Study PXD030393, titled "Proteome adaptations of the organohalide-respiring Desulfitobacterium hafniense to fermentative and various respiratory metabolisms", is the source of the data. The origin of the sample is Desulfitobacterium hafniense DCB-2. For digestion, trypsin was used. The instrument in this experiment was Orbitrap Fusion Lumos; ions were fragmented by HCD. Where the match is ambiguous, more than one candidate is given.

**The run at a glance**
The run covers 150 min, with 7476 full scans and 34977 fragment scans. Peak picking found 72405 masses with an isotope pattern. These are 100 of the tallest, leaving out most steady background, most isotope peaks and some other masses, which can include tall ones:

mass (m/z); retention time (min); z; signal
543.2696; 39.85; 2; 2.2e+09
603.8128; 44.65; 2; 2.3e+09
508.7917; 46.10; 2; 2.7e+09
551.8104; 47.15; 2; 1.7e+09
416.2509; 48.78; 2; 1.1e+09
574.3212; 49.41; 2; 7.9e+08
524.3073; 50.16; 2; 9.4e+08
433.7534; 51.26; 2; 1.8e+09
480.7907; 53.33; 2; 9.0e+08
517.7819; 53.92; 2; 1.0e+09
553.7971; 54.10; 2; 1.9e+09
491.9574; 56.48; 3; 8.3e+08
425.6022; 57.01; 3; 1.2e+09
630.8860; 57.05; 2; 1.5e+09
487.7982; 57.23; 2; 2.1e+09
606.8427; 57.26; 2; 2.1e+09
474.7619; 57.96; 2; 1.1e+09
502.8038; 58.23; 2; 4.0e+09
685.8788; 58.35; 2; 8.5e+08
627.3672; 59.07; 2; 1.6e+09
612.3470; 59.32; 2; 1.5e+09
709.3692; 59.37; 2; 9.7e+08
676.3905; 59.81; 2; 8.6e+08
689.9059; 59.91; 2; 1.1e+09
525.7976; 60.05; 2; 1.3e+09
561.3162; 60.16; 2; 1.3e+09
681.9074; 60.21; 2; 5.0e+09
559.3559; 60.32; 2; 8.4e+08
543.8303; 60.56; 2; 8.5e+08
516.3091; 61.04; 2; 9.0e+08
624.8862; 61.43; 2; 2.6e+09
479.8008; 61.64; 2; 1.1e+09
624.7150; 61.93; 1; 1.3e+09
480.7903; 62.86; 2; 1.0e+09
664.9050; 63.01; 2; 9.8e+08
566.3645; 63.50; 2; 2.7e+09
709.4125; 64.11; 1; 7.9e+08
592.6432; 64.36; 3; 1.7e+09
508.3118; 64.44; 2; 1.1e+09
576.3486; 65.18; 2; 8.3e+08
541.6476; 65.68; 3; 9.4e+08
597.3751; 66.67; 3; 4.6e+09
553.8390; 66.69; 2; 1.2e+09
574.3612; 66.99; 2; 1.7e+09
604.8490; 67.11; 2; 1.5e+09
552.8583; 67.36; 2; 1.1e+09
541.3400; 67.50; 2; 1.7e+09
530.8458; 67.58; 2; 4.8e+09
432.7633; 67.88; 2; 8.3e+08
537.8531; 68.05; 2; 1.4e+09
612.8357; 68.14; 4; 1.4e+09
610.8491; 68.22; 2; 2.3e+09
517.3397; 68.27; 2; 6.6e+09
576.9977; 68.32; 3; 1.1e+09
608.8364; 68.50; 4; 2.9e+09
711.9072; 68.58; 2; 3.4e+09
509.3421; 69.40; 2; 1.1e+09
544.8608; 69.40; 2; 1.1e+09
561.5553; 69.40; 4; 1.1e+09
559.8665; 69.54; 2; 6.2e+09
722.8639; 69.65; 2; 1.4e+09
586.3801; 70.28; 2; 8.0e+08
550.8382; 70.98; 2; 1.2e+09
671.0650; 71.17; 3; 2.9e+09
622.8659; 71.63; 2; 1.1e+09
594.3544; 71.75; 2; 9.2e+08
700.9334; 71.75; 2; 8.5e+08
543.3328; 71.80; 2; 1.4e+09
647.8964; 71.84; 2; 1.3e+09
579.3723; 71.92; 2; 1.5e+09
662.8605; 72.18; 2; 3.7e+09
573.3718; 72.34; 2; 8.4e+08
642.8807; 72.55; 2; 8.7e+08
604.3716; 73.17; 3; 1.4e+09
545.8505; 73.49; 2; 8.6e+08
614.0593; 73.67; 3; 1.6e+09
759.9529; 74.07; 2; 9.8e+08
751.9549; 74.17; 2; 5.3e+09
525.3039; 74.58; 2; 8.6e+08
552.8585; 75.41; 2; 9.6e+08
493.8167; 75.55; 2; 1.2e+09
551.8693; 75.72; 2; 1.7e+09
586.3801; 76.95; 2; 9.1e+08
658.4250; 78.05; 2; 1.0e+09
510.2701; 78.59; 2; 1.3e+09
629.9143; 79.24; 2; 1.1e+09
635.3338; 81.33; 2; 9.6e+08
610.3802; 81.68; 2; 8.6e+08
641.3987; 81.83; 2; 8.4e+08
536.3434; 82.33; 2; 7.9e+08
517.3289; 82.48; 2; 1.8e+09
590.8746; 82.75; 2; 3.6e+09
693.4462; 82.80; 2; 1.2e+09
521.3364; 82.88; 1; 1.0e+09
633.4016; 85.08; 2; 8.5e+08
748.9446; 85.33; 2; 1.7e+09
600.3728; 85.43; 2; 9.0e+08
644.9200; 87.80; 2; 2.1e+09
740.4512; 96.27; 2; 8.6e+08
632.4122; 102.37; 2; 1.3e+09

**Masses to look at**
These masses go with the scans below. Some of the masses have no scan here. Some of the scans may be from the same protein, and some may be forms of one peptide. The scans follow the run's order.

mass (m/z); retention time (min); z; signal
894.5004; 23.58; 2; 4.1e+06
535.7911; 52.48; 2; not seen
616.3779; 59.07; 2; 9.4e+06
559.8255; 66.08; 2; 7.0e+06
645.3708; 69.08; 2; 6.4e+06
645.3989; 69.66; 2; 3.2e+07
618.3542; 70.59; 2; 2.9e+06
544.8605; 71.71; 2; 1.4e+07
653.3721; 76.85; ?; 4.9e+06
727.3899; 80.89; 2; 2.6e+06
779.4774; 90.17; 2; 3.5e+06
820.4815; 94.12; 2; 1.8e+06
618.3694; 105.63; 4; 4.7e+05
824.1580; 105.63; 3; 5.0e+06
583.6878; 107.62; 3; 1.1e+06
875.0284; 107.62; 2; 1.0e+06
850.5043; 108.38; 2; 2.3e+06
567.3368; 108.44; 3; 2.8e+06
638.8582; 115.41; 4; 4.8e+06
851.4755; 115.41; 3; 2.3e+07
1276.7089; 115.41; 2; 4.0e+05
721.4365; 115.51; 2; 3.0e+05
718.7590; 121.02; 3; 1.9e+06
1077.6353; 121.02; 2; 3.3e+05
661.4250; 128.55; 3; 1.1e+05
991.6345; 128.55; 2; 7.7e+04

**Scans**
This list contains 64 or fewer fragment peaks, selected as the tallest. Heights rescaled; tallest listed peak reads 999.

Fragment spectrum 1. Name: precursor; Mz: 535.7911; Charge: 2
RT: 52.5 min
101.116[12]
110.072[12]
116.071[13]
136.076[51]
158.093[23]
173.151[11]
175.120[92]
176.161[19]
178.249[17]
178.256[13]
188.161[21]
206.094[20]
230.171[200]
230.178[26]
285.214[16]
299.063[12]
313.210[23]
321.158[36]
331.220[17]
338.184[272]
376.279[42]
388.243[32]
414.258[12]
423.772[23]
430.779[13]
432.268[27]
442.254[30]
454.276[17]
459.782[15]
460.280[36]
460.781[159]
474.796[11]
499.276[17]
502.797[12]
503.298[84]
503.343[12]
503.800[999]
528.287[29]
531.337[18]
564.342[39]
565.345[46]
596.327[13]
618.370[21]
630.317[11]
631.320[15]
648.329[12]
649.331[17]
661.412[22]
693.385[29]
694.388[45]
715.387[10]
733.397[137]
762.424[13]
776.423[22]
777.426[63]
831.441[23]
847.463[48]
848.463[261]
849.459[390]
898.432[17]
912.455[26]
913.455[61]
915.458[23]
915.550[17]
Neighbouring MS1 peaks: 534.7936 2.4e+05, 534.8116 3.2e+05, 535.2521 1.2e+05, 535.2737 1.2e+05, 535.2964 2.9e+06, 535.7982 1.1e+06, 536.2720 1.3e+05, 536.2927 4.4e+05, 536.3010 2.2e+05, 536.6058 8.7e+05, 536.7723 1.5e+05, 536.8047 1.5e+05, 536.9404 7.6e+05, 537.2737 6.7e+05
Interpreted peaks: y1+ +R (175.120); y2+ +Y (338.184); b1+ +(tmt)-T (331.220); b2+ +T (432.268); b3+ +V (531.337); b4+ +S (618.370); b5+ +D (733.397); y1-NH3+ (158.093); y2-NH3+ (321.158); b2-H2O+ (414.258); b5-H2O+ (715.387); a3+ (503.343); imm(Y) (136.076); cleaved tag (230.171)
Likeliest peptide: (tmt)-TTVSDYR
Confidence in the match: 0.99
Protein: Transcriptional regulator, CdaR (Dhaf_2347, B8FTE4)

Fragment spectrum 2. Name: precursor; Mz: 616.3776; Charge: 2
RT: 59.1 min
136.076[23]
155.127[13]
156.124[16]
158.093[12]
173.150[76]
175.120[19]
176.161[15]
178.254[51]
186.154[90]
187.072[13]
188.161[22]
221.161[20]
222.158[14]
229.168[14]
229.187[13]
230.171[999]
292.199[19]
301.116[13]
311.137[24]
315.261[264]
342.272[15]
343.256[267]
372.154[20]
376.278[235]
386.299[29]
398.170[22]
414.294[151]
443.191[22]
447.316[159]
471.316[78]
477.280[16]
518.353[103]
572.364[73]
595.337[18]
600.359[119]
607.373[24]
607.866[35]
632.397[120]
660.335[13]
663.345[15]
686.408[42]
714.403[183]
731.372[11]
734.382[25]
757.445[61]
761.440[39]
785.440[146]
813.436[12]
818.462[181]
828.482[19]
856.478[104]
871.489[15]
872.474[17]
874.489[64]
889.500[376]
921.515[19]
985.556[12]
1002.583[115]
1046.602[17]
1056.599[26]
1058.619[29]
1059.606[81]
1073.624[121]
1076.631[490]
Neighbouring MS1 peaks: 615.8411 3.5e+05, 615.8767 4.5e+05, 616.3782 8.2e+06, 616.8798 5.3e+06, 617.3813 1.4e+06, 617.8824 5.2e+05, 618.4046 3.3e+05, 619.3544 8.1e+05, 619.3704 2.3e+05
Interpreted peaks: y1+ +K(tmt) (376.278); y2+ +A (447.316); y3+ +A (518.353); y4+ +N (632.397); y5+ +E (761.440); y6+ +G (818.462); y7+ +A (889.500); b1+ +(tmt)-I (343.256); b2+ +A (414.294); b3+ +G (471.316); b4+ +E (600.359); b5+ +N (714.403); b6+ +A (785.440); b7+ +A (856.478); y7-H2O+ (871.489); y7-NH3+ (872.474); a1+ (315.261); a2+ (386.299); a4+ (572.364); a5+ (686.408); a6+ (757.445); a7+ (828.482); p-H2O++ (607.373); p-NH3++ (607.866); GE internal (187.072); GEN internal (301.116); AGEN internal (372.154); cleaved tag (230.171)
Likeliest peptide: (tmt)-IAGENAAK(tmt)
Confidence in the match: 0.99
Protein: Fumarate reductase/succinate dehydrogenase flavoprotein domain protein (Dhaf_2507, B8FUC1)

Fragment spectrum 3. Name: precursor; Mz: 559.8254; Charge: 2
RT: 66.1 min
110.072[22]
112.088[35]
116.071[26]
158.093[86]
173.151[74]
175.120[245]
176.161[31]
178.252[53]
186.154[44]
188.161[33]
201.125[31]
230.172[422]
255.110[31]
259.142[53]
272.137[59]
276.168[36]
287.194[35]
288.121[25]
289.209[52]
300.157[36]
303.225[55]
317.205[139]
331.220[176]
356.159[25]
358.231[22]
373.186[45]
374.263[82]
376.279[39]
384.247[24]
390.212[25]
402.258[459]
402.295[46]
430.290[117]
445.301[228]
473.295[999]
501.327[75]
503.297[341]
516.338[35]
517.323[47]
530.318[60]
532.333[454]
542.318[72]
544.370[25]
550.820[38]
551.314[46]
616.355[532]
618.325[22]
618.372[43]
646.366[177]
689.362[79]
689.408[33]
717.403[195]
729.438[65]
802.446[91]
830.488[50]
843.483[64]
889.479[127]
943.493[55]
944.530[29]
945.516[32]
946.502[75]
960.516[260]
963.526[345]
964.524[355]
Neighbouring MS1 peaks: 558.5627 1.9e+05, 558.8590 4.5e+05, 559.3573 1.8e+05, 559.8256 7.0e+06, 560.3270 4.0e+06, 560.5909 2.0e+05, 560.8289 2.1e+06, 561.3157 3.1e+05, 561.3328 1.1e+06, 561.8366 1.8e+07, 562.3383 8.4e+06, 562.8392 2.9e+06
Interpreted peaks: y1+ +R (175.120); y2+ +T (276.168); y3+ +N (390.212); y4+ +I (503.297); y5+ +D (618.325); y6+ +A (689.362); y7+ +L (802.446); b1+ +(tmt)-S (317.205); b2+ +L (430.290); b3+ +A (501.327); b4+ +D (616.355); b5+ +I (729.438); b6+ +N (843.483); b7+ +T (944.530); y1-NH3+ (158.093); y2-NH3+ (259.142); y3-NH3+ (373.186); a1+ (289.209); a2+ (402.295); p-H2O++ (550.820); p-NH3++ (551.314); LAD internal (300.157); imm(R-NH3) (112.088); cleaved tag (230.172)
Likeliest peptide: (tmt)-SLADINTR
Confidence in the match: 0.99
Protein: Transcriptional regulator, CdaR (Dhaf_2347, B8FTE4)

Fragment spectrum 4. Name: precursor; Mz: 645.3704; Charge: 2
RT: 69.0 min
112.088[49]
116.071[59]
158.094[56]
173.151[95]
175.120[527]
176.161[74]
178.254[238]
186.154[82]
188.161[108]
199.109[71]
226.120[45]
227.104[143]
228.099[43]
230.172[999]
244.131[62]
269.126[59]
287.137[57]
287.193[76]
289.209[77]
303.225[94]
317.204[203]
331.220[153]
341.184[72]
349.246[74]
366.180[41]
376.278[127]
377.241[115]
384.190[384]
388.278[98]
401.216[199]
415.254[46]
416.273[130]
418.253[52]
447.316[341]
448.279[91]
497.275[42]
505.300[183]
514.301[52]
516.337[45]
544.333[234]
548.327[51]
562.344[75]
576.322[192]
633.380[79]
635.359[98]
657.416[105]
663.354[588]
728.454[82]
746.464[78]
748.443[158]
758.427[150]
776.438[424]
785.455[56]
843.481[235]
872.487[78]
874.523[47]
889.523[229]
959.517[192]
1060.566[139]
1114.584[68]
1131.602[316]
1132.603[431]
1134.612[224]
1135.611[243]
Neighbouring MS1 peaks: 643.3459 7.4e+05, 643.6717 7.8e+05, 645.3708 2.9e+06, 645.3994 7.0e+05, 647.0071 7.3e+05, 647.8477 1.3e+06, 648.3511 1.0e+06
Interpreted peaks: y1+ +R (175.120); y3+ +PE (401.216); y4+ +L (514.301); y7+ +ASL (785.455); y8+ +S (872.487); y9+ +S (959.517); b1+ +(tmt)-T (331.220); b2+ +S (418.253); b4+ +SA (576.322); b5+ +S (663.354); b6+ +L (776.438); b7+ +L (889.523); y1-NH3+ (158.094); y2-NH3+ (287.137); y3-NH3+ (384.190); y4-NH3+ (497.275); b6-H2O+ (758.427); a1+ (303.225); a4+ (548.327); a5+ (635.359); a6+ (748.443); imm(R-NH3) (112.088); cleaved tag (230.172)
Likeliest peptide: (tmt)-TSSASLLPER
Confidence in the match: 0.99
Protein: Peptidoglycan glycosyltransferase (Dhaf_2771, B8FX76)

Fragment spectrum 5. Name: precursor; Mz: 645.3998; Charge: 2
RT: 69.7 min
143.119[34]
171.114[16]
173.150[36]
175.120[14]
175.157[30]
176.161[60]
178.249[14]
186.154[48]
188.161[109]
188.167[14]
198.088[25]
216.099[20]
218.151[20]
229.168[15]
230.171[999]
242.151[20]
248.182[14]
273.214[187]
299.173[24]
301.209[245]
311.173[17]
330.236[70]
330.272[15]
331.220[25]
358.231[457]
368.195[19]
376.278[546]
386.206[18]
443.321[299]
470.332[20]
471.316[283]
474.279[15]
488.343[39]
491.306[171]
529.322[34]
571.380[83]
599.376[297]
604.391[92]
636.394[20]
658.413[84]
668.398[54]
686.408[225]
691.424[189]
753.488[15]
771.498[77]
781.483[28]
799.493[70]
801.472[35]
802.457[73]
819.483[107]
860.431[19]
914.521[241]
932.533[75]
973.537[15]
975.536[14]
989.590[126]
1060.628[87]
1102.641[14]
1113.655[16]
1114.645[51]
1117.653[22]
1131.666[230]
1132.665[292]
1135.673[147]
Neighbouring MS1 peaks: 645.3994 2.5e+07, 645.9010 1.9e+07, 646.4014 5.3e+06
Interpreted peaks: y1+ +K(tmt) (376.278); y2+ +D (491.306); y3+ +I (604.391); y4+ +S (691.424); y5+ +Q (819.483); y7+ +GI (989.590); b1+ +(tmt)-A (301.209); b2+ +G (358.231); b3+ +I (471.316); b4+ +Q (599.376); b5+ +S (686.408); b6+ +I (799.493); b7+ +D (914.521); y2-NH3+ (474.279); y5-H2O+ (801.472); y5-NH3+ (802.457); b5-H2O+ (668.398); b6-H2O+ (781.483); a1+ (273.214); a2+ (330.236); a3+ (443.321); a4+ (571.380); a5+ (658.413); a6+ (771.498); p-H2O++ (636.394); GI-CO internal (143.119); GI internal (171.114); QS-H2O internal (198.088); QS internal (216.099); IQ internal (242.151); GIQ internal (299.173); GIQS internal (386.206); cleaved tag (230.171)
Likeliest peptide: (tmt)-AGIQSIDK(tmt)
Confidence in the match: 0.99
Protein: Polar amino acid ABC transporter, inner membrane subunit (Dhaf_4751, B8FYZ4)

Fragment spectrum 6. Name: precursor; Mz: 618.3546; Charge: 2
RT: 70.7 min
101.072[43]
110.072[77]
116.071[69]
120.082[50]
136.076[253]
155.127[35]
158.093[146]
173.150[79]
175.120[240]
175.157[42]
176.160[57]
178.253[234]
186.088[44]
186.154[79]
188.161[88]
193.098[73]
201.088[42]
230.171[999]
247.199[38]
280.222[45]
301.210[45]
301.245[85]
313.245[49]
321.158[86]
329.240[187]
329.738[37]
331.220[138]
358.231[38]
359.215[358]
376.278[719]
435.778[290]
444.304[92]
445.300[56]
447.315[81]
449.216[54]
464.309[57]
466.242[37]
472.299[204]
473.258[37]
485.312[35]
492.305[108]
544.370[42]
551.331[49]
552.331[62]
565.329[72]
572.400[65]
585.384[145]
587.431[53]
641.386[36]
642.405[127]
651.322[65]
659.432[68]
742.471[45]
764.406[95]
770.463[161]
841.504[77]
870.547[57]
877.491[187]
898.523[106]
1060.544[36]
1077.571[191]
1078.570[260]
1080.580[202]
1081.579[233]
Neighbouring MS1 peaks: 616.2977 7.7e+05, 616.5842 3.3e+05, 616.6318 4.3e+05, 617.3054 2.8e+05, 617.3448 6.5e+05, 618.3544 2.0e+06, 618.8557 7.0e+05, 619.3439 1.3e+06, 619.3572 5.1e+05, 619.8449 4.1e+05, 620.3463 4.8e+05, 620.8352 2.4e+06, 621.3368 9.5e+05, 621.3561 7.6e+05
Interpreted peaks: y1+ +R (175.120); y4+ +AGY (466.242); y6+ +GQ (651.322); y7+ +L (764.406); y8+ +I (877.491); b1+ +(tmt)-E (359.215); b2+ +I (472.299); b3+ +L (585.384); b4+ +G (642.405); b5+ +Q (770.463); b6+ +A (841.504); b7+ +G (898.523); y1-NH3+ (158.093); y2-NH3+ (321.158); y4-NH3+ (449.216); a1+ (331.220); a2+ (444.304); a5+ (742.471); imm(Q) (101.072); imm(Y) (136.076); cleaved tag (230.171)
Likeliest peptide: (tmt)-EILGQAGYR
Confidence in the match: 0.99
Protein: Heme chaperone HemW (Dhaf_4306, B8FUP1)

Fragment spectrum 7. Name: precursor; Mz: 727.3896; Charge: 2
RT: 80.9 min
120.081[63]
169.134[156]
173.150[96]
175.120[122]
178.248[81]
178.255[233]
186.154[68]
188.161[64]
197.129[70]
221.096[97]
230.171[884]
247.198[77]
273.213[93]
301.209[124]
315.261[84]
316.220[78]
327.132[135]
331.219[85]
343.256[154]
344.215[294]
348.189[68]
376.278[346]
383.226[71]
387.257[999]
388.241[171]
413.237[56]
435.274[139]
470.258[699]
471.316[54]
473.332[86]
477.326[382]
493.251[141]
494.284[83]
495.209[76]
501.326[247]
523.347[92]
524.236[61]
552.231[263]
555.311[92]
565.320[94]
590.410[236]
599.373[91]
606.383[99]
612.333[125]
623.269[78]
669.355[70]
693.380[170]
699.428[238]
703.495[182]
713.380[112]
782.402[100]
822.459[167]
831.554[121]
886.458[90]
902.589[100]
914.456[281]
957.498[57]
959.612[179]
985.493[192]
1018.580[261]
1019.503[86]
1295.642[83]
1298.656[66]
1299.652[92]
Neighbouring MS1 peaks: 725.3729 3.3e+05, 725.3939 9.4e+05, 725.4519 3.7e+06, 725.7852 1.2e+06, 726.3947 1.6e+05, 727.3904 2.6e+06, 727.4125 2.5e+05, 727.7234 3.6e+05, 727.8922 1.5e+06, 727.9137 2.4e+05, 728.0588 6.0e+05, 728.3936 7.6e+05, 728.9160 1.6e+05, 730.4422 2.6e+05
Interpreted peaks: y1+ +R (175.120); y3+ +LF (435.274); b1+ +(tmt)-T (331.219); b2+ +Y (494.284); b3+ +A (565.320); b4+ +Q (693.380); b7+ +PND (1019.503); b6-H2O+ (886.458); imm(F) (120.081); cleaved tag (230.171)
Likeliest peptide: (tmt)-TYAQPNDLFR
Confidence in the match: 0.90
Protein: Transcriptional regulator, CdaR (Dhaf_2347, B8FTE4)

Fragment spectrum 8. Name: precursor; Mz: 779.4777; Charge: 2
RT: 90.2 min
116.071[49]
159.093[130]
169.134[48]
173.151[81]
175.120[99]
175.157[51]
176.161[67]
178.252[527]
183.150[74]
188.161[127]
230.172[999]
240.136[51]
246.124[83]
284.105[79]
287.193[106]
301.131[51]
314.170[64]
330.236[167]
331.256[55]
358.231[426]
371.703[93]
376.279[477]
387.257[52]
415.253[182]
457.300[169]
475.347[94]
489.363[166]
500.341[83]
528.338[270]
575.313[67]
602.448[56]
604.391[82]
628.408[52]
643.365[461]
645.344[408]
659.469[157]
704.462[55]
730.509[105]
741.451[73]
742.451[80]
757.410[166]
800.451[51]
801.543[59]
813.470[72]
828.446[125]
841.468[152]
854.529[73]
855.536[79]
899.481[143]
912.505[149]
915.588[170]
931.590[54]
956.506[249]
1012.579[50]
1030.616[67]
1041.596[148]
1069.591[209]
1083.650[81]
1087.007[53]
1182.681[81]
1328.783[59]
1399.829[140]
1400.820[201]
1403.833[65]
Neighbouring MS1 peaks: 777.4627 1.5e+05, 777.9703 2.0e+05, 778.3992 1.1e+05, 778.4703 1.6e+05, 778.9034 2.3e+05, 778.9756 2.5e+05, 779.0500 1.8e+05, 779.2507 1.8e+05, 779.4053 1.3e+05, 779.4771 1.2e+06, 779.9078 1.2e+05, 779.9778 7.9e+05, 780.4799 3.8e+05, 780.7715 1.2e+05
Interpreted peaks: y1+ +K(tmt) (376.279); y2+ +L (489.363); y3+ +L (602.448); y4+ +G (659.469); y5+ +A (730.509); y6+ +A (801.543); y7+ +N (915.588); y8+ +D (1030.616); b1+ +(tmt)-G (287.193); b2+ +A (358.231); b3+ +G (415.253); b4+ +L (528.338); b5+ +D (643.365); b6+ +N (757.410); b7+ +A (828.446); b8+ +A (899.481); b9+ +G (956.506); b10+ +L (1069.591); b11+ +L (1182.681); a2+ (330.236); a3+ (387.257); a4+ (500.341); a7+ (800.451); a10+ (1041.596); cleaved tag (230.172)
Likeliest peptide: (tmt)-GAGLDNAAGLLK(tmt)
Confidence in the match: 0.99
Protein: Methylenetetrahydrofolate--tRNA-(uracil-5-)-methyltransferase TrmFO (trmFO, Q24UF0)

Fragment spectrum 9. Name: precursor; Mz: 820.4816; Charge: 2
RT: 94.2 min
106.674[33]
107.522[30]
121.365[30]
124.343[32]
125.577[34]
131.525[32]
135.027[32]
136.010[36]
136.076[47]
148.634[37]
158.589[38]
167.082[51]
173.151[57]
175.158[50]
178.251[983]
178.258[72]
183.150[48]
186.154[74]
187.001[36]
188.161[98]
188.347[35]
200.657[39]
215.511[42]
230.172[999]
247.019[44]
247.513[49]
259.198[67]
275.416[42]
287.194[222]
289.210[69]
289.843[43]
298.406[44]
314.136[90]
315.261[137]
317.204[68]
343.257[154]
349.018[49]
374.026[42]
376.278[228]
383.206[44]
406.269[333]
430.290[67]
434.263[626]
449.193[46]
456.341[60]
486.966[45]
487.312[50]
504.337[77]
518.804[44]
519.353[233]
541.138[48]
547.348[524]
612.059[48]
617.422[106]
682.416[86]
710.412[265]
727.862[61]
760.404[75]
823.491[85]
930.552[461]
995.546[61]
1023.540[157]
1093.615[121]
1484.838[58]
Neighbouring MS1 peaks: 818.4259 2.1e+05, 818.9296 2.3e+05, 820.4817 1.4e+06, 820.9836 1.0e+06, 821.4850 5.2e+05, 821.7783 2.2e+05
Interpreted peaks: y1+ +K(tmt) (376.278); y2+ +Q (504.337); y3+ +L (617.422); y6+ +PSE (930.552); y7+ +Y (1093.615); b1+ +(tmt)-G (287.194); b2+ +F (434.263); b3+ +I (547.348); b4+ +Y (710.412); b7+ +PSE (1023.540); y2-NH3+ (487.312); a1+ (259.198); a2+ (406.269); a3+ (519.353); a4+ (682.416); a7+ (995.546); PSE internal (314.136); imm(Y) (136.076); cleaved tag (230.172)
Likeliest peptide: (tmt)-GFIYPSELQK(tmt)
Confidence in the match: 0.99
Protein: CRISPR-associated helicase Cas3 (Dhaf_3933, B8FSG0)

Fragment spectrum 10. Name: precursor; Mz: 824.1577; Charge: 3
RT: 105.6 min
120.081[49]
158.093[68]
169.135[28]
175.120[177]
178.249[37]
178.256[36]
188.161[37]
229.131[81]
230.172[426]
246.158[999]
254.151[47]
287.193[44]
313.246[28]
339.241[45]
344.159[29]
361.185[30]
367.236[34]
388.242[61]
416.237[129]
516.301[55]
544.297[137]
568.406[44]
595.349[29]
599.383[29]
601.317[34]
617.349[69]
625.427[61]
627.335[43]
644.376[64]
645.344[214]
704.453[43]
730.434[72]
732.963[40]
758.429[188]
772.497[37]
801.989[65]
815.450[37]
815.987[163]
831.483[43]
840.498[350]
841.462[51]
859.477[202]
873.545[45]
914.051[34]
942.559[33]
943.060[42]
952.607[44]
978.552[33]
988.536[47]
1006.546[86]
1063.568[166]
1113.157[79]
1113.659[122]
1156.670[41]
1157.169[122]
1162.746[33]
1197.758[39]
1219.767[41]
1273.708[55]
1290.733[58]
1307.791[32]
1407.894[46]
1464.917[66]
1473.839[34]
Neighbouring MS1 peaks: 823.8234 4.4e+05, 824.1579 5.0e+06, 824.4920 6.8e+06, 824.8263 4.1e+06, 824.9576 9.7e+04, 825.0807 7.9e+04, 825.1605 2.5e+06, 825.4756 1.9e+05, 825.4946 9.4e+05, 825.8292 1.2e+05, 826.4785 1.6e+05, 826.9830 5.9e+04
Interpreted peaks: y1+ +R (175.120); y2+ +A (246.158); y3+ +D (361.185); y6+ +GLI (644.376); y8+ +PV (840.498); y9+ +K(tmt) (1197.758); y9++ (599.383); y11+ +PL (1407.894); y11++ (704.453); y12+ +G (1464.917); y12++ (732.963); b1+ +(tmt)-G (287.193); b2+ +E (416.237); b3+ +Q (544.297); b4+ +T (645.344); b5+ +L (758.429); b6+ +T (859.477); b7+ +F (1006.546); b8+ +G (1063.568); b10+ +PL (1273.708); b11++ +K(tmt) (815.987); b13++ +PV (914.051); b14++ +G (942.559); b17++ +LID (1113.157); y1-NH3+ (158.093); y2-NH3+ (229.131); y3-NH3+ (344.159); b4-H2O+ (627.335); b6-H2O+ (841.462); b7-H2O+ (988.536); a2+ (388.242); a3+ (516.301); a4+ (617.349); a5+ (730.434); a6+ (831.483); a7+ (978.552); PVG internal (254.151); PVGL internal (367.236); PLK(tmt) internal (568.406); PVGLID internal (595.349); GPLK(tmt) internal (625.427); imm(F) (120.081); cleaved tag (230.172); b14++ isotope (943.060); b17++ isotope (1113.659)
Likeliest peptide: (tmt)-GEQTLTFGPLK(tmt)PVGLIDAR
Confidence in the match: 0.99
Protein: Methylenetetrahydrofolate--tRNA-(uracil-5-)-methyltransferase TrmFO (trmFO, Q24UF0)

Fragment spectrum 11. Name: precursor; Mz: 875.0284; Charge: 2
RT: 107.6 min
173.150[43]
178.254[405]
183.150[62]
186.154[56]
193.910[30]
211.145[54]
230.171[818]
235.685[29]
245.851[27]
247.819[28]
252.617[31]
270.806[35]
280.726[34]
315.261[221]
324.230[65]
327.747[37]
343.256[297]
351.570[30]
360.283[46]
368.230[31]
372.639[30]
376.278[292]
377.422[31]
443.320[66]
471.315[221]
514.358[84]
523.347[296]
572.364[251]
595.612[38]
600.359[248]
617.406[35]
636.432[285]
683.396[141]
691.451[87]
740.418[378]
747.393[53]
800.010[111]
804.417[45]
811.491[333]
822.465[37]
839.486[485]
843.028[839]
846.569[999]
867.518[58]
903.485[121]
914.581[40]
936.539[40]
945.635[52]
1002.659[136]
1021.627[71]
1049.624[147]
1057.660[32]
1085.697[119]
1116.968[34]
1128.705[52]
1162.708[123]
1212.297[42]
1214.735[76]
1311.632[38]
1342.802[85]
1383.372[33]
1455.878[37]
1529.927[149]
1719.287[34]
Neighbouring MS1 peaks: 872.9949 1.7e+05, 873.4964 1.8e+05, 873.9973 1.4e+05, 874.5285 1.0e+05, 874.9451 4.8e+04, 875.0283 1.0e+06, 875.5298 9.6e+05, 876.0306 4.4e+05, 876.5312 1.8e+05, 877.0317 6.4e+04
Interpreted peaks: y1+ +K(tmt) (376.278); y2+ +F (523.347); y3+ +L (636.432); y5+ +PI (846.569); y6+ +V (945.635); y7+ +G (1002.659); b1+ +(tmt)-L (343.256); b2+ +Q (471.315); b3+ +E (600.359); b4+ +M(ox) (747.393); b5+ +G (804.417); b6+ +V (903.485); y8-CH4SO+ (1085.697); y9-CH4SO+ (1214.735); y10-CH4SO+ (1342.802); b4-CH4SO+ (683.396); b5-CH4SO+ (740.418); b6-CH4SO+ (839.486); b7-CH4SO+ (936.539); b8-CH4SO+ (1049.624); b9-CH4SO+ (1162.708); a1+ (315.261); a2+ (443.320); a3+ (572.364); p-CH4SO++ (843.028); PIL internal (324.230); cleaved tag (230.171)
Likeliest peptide: (tmt)-LQEM(ox)GVPILFK(tmt)
Confidence in the match: 0.99
Protein: Fumarate reductase/succinate dehydrogenase flavoprotein domain protein (Dhaf_2507, B8FUC1)

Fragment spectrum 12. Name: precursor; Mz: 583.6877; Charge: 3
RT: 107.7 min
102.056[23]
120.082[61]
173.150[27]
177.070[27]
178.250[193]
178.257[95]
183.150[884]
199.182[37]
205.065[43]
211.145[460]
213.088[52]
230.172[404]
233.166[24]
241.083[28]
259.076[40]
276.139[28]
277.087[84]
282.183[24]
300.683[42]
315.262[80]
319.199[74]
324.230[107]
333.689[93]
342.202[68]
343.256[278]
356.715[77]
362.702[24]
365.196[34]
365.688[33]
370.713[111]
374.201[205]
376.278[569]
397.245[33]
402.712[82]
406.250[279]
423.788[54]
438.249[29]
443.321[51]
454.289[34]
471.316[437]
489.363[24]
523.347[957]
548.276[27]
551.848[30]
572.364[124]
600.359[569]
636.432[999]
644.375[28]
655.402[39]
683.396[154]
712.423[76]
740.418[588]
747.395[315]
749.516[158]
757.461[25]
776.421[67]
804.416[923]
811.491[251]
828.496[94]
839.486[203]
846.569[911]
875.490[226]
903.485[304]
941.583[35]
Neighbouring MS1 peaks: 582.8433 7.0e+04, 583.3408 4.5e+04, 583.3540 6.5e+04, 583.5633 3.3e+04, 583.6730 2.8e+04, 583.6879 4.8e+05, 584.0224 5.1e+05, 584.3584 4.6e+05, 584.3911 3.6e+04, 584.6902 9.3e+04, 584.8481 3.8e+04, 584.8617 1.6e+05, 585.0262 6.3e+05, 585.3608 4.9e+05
Same neutral mass as scan 11, in a different charge state and at about the same time. The peaks in common include scan 11's b3+, b4+, b5+, b6+, y1+, y2+, y3+ and y5+.
Interpreted peaks: y1+ +K(tmt) (376.278); y2+ +F (523.347); y3+ +L (636.432); y4+ +I (749.516); y5+ +P (846.569); y5++ (423.788); b1+ +(tmt)-L (343.256); b2+ +Q (471.316); b3+ +E (600.359); b4+ +M(ox) (747.395); b5+ +G (804.416); b6+ +V (903.485); b2-NH3+ (454.289); b4-CH4SO+ (683.396); b5-CH4SO+ (740.418); b6-CH4SO+ (839.486); a1+ (315.262); a2+ (443.321); a3+ (572.364); a5+ (776.421); a6+ (875.490); M(ox)G-CO internal (177.070); PI-CO internal (183.150); M(ox)G internal (205.065); PI internal (211.145); EM(ox)-H2O internal (259.076); EM(ox) internal (277.087); PIL internal (324.230); imm(E) (102.056); imm(F) (120.082); cleaved tag (230.172)
Likeliest peptide: (tmt)-LQEM(ox)GVPILFK(tmt)
Confidence in the match: 0.99
Protein: Fumarate reductase/succinate dehydrogenase flavoprotein domain protein (Dhaf_2507, B8FUC1)

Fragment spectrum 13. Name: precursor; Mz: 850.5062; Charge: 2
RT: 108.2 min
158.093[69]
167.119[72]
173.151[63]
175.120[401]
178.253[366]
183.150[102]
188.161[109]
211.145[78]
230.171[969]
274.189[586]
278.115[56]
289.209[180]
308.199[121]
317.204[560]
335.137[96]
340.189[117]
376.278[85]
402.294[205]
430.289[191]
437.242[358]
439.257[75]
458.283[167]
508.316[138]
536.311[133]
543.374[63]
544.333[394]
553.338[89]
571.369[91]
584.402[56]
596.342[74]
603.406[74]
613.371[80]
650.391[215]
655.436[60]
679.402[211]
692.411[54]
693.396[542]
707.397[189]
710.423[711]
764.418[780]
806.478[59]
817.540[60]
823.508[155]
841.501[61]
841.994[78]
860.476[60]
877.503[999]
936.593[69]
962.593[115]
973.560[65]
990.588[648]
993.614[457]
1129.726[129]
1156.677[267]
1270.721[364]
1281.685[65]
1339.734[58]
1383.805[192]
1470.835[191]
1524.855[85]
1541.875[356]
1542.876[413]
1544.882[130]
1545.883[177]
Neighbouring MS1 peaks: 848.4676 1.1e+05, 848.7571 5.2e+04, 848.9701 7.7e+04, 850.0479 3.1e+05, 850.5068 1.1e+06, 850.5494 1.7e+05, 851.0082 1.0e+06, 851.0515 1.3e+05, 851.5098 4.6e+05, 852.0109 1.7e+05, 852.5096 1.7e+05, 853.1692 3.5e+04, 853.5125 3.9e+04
Interpreted peaks: y1+ +R (175.120); y2+ +V (274.189); y5+ +PLE (613.371); y6+ +P (710.423); y7+ +L (823.508); y8+ +L (936.593); y9+ +G (993.614); y10+ +Y (1156.677); y11+ +N (1270.721); y12+ +I (1383.805); y12++ (692.411); b1+ +(tmt)-S (317.204); b2+ +I (430.289); b3+ +N (544.333); b4+ +Y (707.397); b5+ +G (764.418); b6+ +L (877.503); b7+ +L (990.588); y1-NH3+ (158.093); y5-NH3+ (596.342); y6-NH3+ (693.396); y7-NH3+ (806.478); b6-NH3+ (860.476); b7-NH3+ (973.560); a1+ (289.209); a2+ (402.294); a4+ (679.402); a7+ (962.593); p-H2O++ (841.501); p-NH3++ (841.994); LP-CO internal (183.150); LP internal (211.145); NY internal (278.115); LPP internal (308.199); NYG internal (335.137); PLE internal (340.189); PPLE internal (437.242); PLEV internal (439.257); PPLEV internal (536.311); cleaved tag (230.171)
Likeliest peptide: (tmt)-SINYGLLPPLEVR
Confidence in the match: 0.99
Protein: Methylenetetrahydrofolate--tRNA-(uracil-5-)-methyltransferase TrmFO (trmFO, Q24UF0)

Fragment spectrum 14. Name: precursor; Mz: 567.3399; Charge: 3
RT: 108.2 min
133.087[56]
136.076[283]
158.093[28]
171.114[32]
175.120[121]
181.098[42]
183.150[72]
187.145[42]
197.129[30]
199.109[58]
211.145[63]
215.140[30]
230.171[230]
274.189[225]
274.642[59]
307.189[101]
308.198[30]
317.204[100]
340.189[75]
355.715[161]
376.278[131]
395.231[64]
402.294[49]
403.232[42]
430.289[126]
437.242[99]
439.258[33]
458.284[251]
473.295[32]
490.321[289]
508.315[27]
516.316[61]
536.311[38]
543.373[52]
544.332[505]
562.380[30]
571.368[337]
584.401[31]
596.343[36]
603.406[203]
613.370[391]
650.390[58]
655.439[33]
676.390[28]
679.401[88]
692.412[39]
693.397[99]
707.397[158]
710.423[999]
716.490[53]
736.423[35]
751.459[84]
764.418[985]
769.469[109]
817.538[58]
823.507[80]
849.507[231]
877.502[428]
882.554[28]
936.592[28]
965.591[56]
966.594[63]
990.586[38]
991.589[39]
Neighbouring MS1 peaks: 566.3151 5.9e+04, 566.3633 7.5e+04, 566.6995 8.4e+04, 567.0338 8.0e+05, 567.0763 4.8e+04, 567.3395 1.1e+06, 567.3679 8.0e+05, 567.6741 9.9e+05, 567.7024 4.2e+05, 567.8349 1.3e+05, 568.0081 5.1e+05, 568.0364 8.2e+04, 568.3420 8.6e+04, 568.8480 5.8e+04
Same neutral mass as scan 13, at another charge and at about the same time. The peaks in common include that scan's b7+, y1+, y2+, y5+, y6+, y7+, y8+ and y12++.
Interpreted peaks: y1+ +R (175.120); y2+ +V (274.189); y3+ +E (403.232); y4+ +L (516.316); y5+ +P (613.370); y5++ (307.189); y6+ +P (710.423); y6++ (355.715); y7+ +L (823.507); y8+ +L (936.592); y12++ (692.412); b1+ +(tmt)-S (317.204); b2+ +I (430.289); b3+ +N (544.332); b4+ +Y (707.397); b5+ +G (764.418); b6+ +L (877.502); b7+ +L (990.586); y1-NH3+ (158.093); y5-NH3+ (596.343); y6-NH3+ (693.397); a2+ (402.294); a4+ (679.401); a5+ (736.423); a6+ (849.507); GL internal (171.114); LP-CO internal (183.150); LP internal (211.145); LPP internal (308.198); PLE internal (340.189); PPLE internal (437.242); PLEV internal (439.258); PPLEV internal (536.311); imm(Y) (136.076); cleaved tag (230.171); b7+ isotope (991.589)
Likeliest peptide: (tmt)-SINYGLLPPLEVR
Confidence in the match: 0.99
Protein: Methylenetetrahydrofolate--tRNA-(uracil-5-)-methyltransferase TrmFO (trmFO, Q24UF0)

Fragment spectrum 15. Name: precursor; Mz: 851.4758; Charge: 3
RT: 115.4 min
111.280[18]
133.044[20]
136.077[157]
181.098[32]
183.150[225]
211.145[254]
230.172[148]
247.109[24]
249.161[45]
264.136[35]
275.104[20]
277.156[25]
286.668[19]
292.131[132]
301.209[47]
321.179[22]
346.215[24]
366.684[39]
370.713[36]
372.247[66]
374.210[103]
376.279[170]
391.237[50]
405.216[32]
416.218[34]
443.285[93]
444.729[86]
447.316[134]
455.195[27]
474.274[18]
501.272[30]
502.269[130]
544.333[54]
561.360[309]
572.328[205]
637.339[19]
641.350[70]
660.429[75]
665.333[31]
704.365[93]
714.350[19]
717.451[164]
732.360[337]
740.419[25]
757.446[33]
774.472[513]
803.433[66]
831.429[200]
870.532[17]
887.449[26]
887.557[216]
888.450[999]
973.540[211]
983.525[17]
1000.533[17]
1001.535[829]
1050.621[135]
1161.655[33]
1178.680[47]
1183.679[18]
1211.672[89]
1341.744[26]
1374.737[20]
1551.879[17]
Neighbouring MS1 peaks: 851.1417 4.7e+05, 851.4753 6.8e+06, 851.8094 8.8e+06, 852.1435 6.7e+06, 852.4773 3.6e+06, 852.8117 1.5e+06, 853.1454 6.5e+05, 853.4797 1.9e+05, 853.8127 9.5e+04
Interpreted peaks: y1+ +K(tmt) (376.279); y2+ +A (447.316); y3+ +N (561.360); y4+ +V (660.429); y5+ +G (717.451); y6+ +G (774.472); y7+ +L (887.557); y8+ +Y (1050.621); y9+ +Q (1178.680); y10+ +Y (1341.744); y12+ +PL (1551.879); b1+ +(tmt)-A (301.209); b2+ +A (372.247); b3+ +A (443.285); b4+ +E (572.328); b5+ +C(cam) (732.360); b6+ +V (831.429); b7+ +G (888.450); b8+ +L (1001.535); b10+ +PL (1211.672); b11+ +Y (1374.737); y3-NH3+ (544.333); y6-NH3+ (757.446); y7-NH3+ (870.532); y9-NH3+ (1161.655); b5-H2O+ (714.350); b8-H2O+ (983.525); a5+ (704.365); a6+ (803.433); a8+ (973.540); a10+ (1183.679); LP-CO internal (183.150); LP internal (211.145); LY-CO internal (249.161); YQ-CO internal (264.136); LY internal (277.156); YQ internal (292.131); PLY internal (374.210); LYQ internal (405.216); YQY internal (455.195); PLYQ internal (502.269); PLYQY internal (665.333); imm(C(cam)) (133.044); imm(Y) (136.077); cleaved tag (230.172)
Likeliest peptide: (tmt)-AAAEC(cam)VGLPLYQYLGGVNAK(tmt)
Confidence in the match: 0.99
Protein: Enolase 2 (eno2, Q24MW5)

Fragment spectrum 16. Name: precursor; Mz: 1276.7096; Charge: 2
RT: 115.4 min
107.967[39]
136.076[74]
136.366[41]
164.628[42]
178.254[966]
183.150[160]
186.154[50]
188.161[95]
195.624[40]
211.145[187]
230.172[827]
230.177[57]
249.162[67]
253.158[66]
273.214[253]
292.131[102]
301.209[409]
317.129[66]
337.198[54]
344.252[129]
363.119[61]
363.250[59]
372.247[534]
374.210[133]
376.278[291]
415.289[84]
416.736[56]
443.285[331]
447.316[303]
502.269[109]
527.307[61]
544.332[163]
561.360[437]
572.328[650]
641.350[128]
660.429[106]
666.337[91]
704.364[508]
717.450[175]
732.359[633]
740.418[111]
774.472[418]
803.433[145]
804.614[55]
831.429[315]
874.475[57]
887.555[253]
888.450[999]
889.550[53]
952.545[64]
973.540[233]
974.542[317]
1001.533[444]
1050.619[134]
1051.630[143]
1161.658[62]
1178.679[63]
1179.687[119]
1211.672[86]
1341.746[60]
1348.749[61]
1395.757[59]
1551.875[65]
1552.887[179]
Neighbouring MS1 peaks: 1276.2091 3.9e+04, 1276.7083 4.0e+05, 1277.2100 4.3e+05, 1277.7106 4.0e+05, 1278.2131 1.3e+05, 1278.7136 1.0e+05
The same neutral mass as scan 15, at another charge and at about the same time. Shared peaks include that scan's y4+, y5+, y6+, y7+, y8+, y9+, y10+ and y12+.
Interpreted peaks: y1+ +K(tmt) (376.278); y2+ +A (447.316); y3+ +N (561.360); y4+ +V (660.429); y5+ +G (717.450); y6+ +G (774.472); y7+ +L (887.555); y8+ +Y (1050.619); y9+ +Q (1178.679); y10+ +Y (1341.746); y12+ +PL (1551.875); b1+ +(tmt)-A (301.209); b2+ +A (372.247); b3+ +A (443.285); b4+ +E (572.328); b5+ +C(cam) (732.359); b6+ +V (831.429); b7+ +G (888.450); b8+ +L (1001.533); b10+ +PL (1211.672); y3-NH3+ (544.332); y9-NH3+ (1161.658); a1+ (273.214); a2+ (344.252); a3+ (415.289); a5+ (704.364); a6+ (803.433); a8+ (973.540); LP-CO internal (183.150); LP internal (211.145); YQ internal (292.131); C(cam)VG internal (317.129); PLY internal (374.210); PLYQ internal (502.269); imm(Y) (136.076); cleaved tag (230.172); y8+ isotope (1051.630)
Likeliest peptide: (tmt)-AAAEC(cam)VGLPLYQYLGGVNAK(tmt)
Confidence in the match: 0.99
Protein: Enolase 2 (eno2, Q24MW5)

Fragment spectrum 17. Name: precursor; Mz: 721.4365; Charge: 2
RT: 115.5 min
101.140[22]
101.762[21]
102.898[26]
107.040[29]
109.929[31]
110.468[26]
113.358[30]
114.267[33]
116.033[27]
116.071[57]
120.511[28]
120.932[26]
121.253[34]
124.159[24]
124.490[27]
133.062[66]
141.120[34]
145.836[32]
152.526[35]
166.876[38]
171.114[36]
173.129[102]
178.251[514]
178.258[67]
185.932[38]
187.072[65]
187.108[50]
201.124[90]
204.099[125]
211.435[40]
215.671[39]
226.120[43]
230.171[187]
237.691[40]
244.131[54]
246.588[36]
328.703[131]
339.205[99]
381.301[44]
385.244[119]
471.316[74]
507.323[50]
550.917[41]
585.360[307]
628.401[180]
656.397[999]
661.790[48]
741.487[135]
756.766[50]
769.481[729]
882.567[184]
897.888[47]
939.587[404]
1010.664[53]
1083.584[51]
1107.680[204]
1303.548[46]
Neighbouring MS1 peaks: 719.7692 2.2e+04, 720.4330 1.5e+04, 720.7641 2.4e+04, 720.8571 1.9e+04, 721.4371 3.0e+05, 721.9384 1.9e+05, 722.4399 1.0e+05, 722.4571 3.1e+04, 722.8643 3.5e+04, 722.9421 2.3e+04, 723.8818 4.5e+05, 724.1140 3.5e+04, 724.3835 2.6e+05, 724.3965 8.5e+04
Interpreted peaks: y1+ +N (133.062); y2+ +A (204.099); b3+ +(tmt)-LGA (471.316); b4+ +N (585.360); b5+ +A (656.397); b6+ +I (769.481); b7+ +L (882.567); b8+ +G (939.587); y1-NH3+ (116.033); y2-NH3+ (187.072); b10-H2O+ (1107.680); a5+ (628.401); a6+ (741.487); LG internal (171.114); SL-CO internal (173.129); VS internal (187.108); SL internal (201.124); GVS-H2O internal (226.120); GVS internal (244.131); cleaved tag (230.171)
Likeliest peptide: (tmt)-LGANAILGVSLAN
Confidence in the match: 0.99
Protein: Enolase 2 (eno2, Q24MW5)

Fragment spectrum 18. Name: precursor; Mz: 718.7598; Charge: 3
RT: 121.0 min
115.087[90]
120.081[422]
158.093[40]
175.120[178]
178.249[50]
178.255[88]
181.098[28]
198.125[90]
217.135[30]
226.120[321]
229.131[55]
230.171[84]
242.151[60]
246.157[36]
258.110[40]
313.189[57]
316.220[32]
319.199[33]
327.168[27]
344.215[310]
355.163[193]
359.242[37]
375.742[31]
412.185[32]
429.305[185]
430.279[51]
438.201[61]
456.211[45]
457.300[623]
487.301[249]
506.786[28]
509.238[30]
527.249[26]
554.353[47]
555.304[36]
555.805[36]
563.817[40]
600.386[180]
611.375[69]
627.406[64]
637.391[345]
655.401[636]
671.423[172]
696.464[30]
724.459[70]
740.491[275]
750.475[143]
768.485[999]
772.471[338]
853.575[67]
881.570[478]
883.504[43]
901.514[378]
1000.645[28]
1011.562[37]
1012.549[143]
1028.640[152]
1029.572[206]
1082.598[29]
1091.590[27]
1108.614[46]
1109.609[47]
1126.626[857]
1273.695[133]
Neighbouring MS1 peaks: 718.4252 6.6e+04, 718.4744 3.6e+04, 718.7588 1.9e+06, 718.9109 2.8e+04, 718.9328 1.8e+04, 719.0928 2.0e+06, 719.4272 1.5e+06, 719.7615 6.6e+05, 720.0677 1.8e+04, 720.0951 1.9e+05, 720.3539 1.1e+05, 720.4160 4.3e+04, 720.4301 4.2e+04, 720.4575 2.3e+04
Interpreted peaks: y1+ +R (175.120); y2+ +A (246.157); y3+ +L (359.242); y4+ +A (430.279); y5+ +G (487.301); y6+ +L (600.386); y7+ +A (671.423); y8+ +T (772.471); y9+ +E (901.514); y10+ +Q (1029.572); y11+ +P (1126.626); y11++ (563.817); y12+ +F (1273.695); b1+ +(tmt)-N (344.215); b2+ +L (457.300); b3+ +P (554.353); b4+ +T (655.401); b5+ +L (768.485); b6+ +I (881.570); b7+ +F (1028.640); y1-NH3+ (158.093); y2-NH3+ (229.131); y9-H2O+ (883.504); y10-H2O+ (1011.562); y10-NH3+ (1012.549); y11-H2O+ (1108.614); y11-NH3+ (1109.609); y11-NH3++ (555.304); b4-H2O+ (637.391); b5-H2O+ (750.475); a1+ (316.220); a2+ (429.305); a4+ (627.406); a5+ (740.491); a6+ (853.575); a7+ (1000.645); PQ-CO internal (198.125); PQ internal (226.120); ALG internal (242.151); QE internal (258.110); ALGA internal (313.189); PQE internal (355.163); PQET internal (456.211); PQETA internal (527.249); imm(F) (120.081); cleaved tag (230.171); y11-NH3++ isotope (555.805)
Likeliest peptide: (tmt)-NLPTLIFPQETALGALAR
Confidence in the match: 0.99
Protein: Methylenetetrahydrofolate--tRNA-(uracil-5-)-methyltransferase TrmFO (trmFO, Q24UF0)

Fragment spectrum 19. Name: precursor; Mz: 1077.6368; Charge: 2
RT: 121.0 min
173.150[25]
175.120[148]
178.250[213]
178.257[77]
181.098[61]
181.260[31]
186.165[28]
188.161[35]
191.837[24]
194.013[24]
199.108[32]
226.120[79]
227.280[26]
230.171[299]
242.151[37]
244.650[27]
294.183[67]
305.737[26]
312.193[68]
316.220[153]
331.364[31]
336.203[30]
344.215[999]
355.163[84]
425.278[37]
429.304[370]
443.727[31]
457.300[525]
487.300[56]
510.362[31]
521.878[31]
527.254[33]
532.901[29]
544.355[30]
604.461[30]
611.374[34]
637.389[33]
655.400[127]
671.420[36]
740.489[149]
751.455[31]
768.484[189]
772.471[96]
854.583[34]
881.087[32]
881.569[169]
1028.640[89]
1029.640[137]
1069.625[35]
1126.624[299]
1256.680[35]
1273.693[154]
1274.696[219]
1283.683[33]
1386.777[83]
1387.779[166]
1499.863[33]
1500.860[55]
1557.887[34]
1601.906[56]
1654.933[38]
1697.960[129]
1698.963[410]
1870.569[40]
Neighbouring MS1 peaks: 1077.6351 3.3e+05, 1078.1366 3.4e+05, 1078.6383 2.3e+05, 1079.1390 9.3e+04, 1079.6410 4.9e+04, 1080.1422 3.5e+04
Same neutral mass as scan 18, at another charge and at about the same time. Shared peaks include scan 18's b6+, b7+, y1+, y5+, y7+, y8+, y11+ and y12+.
Interpreted peaks: y1+ +R (175.120); y5+ (487.300); y7+ +AL (671.420); y8+ +T (772.471); y11+ +PQE (1126.624); y12+ +F (1273.693); y13+ +I (1386.777); y14+ +L (1499.863); y16+ +PT (1697.960); b1+ +(tmt)-N (344.215); b2+ +L (457.300); b4+ +PT (655.400); b5+ +L (768.484); b6+ +I (881.569); b7+ +F (1028.640); b4-H2O+ (637.389); b5-NH3+ (751.455); a1+ (316.220); a2+ (429.304); a5+ (740.489); PT-H2O internal (181.098); PT internal (199.108); PQ internal (226.120); ALG internal (242.151); LPT-H2O internal (294.183); LPT internal (312.193); PQE internal (355.163); LPTL internal (425.278); cleaved tag (230.171); y12+ isotope (1274.696); y14+ isotope (1500.860)
Likeliest peptide: (tmt)-NLPTLIFPQETALGALAR
Confidence in the match: 0.99
Protein: Methylenetetrahydrofolate--tRNA-(uracil-5-)-methyltransferase TrmFO (trmFO, Q24UF0)

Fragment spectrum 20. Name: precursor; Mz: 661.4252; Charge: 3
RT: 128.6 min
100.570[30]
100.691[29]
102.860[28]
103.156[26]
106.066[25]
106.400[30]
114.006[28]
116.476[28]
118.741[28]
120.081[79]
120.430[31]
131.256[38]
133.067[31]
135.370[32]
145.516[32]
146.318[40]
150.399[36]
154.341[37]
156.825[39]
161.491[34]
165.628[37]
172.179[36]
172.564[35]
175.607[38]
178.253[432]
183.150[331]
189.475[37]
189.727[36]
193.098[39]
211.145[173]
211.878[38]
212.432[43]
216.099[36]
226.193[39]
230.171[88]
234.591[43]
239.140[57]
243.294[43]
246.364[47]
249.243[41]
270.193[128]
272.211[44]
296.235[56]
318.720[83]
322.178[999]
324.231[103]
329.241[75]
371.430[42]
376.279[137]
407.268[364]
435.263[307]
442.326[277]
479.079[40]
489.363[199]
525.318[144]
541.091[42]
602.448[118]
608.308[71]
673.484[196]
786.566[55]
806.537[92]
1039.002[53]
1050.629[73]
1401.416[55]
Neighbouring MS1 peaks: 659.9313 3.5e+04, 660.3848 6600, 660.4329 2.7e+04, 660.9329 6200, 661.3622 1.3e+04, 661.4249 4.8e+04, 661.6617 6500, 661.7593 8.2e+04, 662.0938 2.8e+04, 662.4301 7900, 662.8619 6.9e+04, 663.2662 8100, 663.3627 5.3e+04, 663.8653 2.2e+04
Interpreted peaks: y1+ +K(tmt) (376.279); y2+ +L (489.363); y3+ +L (602.448); y4+ +A (673.484); y5+ +I (786.566); b1+ +(tmt)-V (329.241); b2+ +I (442.326); b6+ (806.537); PPLGNE internal (608.308); imm(F) (120.081); cleaved tag (230.171)
Likeliest peptide: (tmt)-VIPPLGNEFIALLK(tmt)
Confidence in the match: 0.99
Protein: Polar amino acid ABC transporter, inner membrane subunit (Dhaf_4751, B8FYZ4)

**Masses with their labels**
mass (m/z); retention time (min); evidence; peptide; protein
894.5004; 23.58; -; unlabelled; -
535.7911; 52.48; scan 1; (tmt)-TTVSDYR; Transcriptional regulator, CdaR (B8FTE4)
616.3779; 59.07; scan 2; (tmt)-IAGENAAK(tmt); Fumarate reductase/succinate dehydrogenase flavoprotein domain protein (B8FUC1)
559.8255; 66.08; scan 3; (tmt)-SLADINTR; Transcriptional regulator, CdaR (B8FTE4)
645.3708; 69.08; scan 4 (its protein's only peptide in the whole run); (tmt)-TSSASLLPER; Peptidoglycan glycosyltransferase (B8FX76) (rests on one peptide)
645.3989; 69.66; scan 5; (tmt)-AGIQSIDK(tmt); Polar amino acid ABC transporter, inner membrane subunit (B8FYZ4)
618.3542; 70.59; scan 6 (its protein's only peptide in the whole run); (tmt)-EILGQAGYR; Heme chaperone HemW (B8FUP1) (rests on one peptide)
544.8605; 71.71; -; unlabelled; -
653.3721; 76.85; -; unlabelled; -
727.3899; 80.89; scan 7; (tmt)-TYAQPNDLFR; Transcriptional regulator, CdaR (B8FTE4)
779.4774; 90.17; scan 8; (tmt)-GAGLDNAAGLLK(tmt); trmFO
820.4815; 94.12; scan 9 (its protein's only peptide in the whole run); (tmt)-GFIYPSELQK(tmt); CRISPR-associated helicase Cas3 (B8FSG0) (rests on one peptide)
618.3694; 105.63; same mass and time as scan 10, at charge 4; (tmt)-GEQTLTFGPLK(tmt)PVGLIDAR; trmFO
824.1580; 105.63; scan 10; (tmt)-GEQTLTFGPLK(tmt)PVGLIDAR; trmFO
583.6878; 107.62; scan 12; (tmt)-LQEM(ox)GVPILFK(tmt); Fumarate reductase/succinate dehydrogenase flavoprotein domain protein (B8FUC1)
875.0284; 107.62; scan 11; (tmt)-LQEM(ox)GVPILFK(tmt); Fumarate reductase/succinate dehydrogenase flavoprotein domain protein (B8FUC1)
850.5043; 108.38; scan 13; (tmt)-SINYGLLPPLEVR; trmFO
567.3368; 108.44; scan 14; (tmt)-SINYGLLPPLEVR; trmFO
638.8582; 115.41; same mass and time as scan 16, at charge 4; (tmt)-AAAEC(cam)VGLPLYQYLGGVNAK(tmt); eno2
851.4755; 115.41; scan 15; (tmt)-AAAEC(cam)VGLPLYQYLGGVNAK(tmt); eno2
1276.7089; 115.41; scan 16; (tmt)-AAAEC(cam)VGLPLYQYLGGVNAK(tmt); eno2
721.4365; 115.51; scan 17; (tmt)-LGANAILGVSLAN; eno2
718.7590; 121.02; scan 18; (tmt)-NLPTLIFPQETALGALAR; trmFO
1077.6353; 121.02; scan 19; (tmt)-NLPTLIFPQETALGALAR; trmFO
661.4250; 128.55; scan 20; (tmt)-VIPPLGNEFIALLK(tmt); Polar amino acid ABC transporter, inner membrane subunit (B8FYZ4)
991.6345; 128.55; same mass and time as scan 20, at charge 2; (tmt)-VIPPLGNEFIALLK(tmt); Polar amino acid ABC transporter, inner membrane subunit (B8FYZ4)

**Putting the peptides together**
- Scans 1, 3 and 7: 3 peptides of Transcriptional regulator, CdaR (Dhaf_2347, B8FTE4). These scans cover residues 257-263, 271-280 and 382-389 of its 408 residues.
- Scans 2, 11 and 12: 2 peptides of Fumarate reductase/succinate dehydrogenase flavoprotein domain protein (Dhaf_2507, B8FUC1). These scans cover residues 221-231 and 590-597 of its 602 residues.
- Scans 5 and 20: 2 peptides of Polar amino acid ABC transporter, inner membrane subunit (Dhaf_4751, B8FYZ4). These scans cover residues 113-120 and 149-162 of its 224 residues.
- Scans 8, 10, 13, 14, 18 and 19: 4 peptides of Methylenetetrahydrofolate--tRNA-(uracil-5-)-methyltransferase TrmFO (trmFO, Q24UF0). These scans cover residues 57-68, 235-253, 365-382 and 396-408 of its 437 residues.
- Scans 15, 16 and 17: 2 peptides of Enolase 2 (eno2, Q24MW5). These scans cover residues 106-118 and 121-140 of its 425 residues.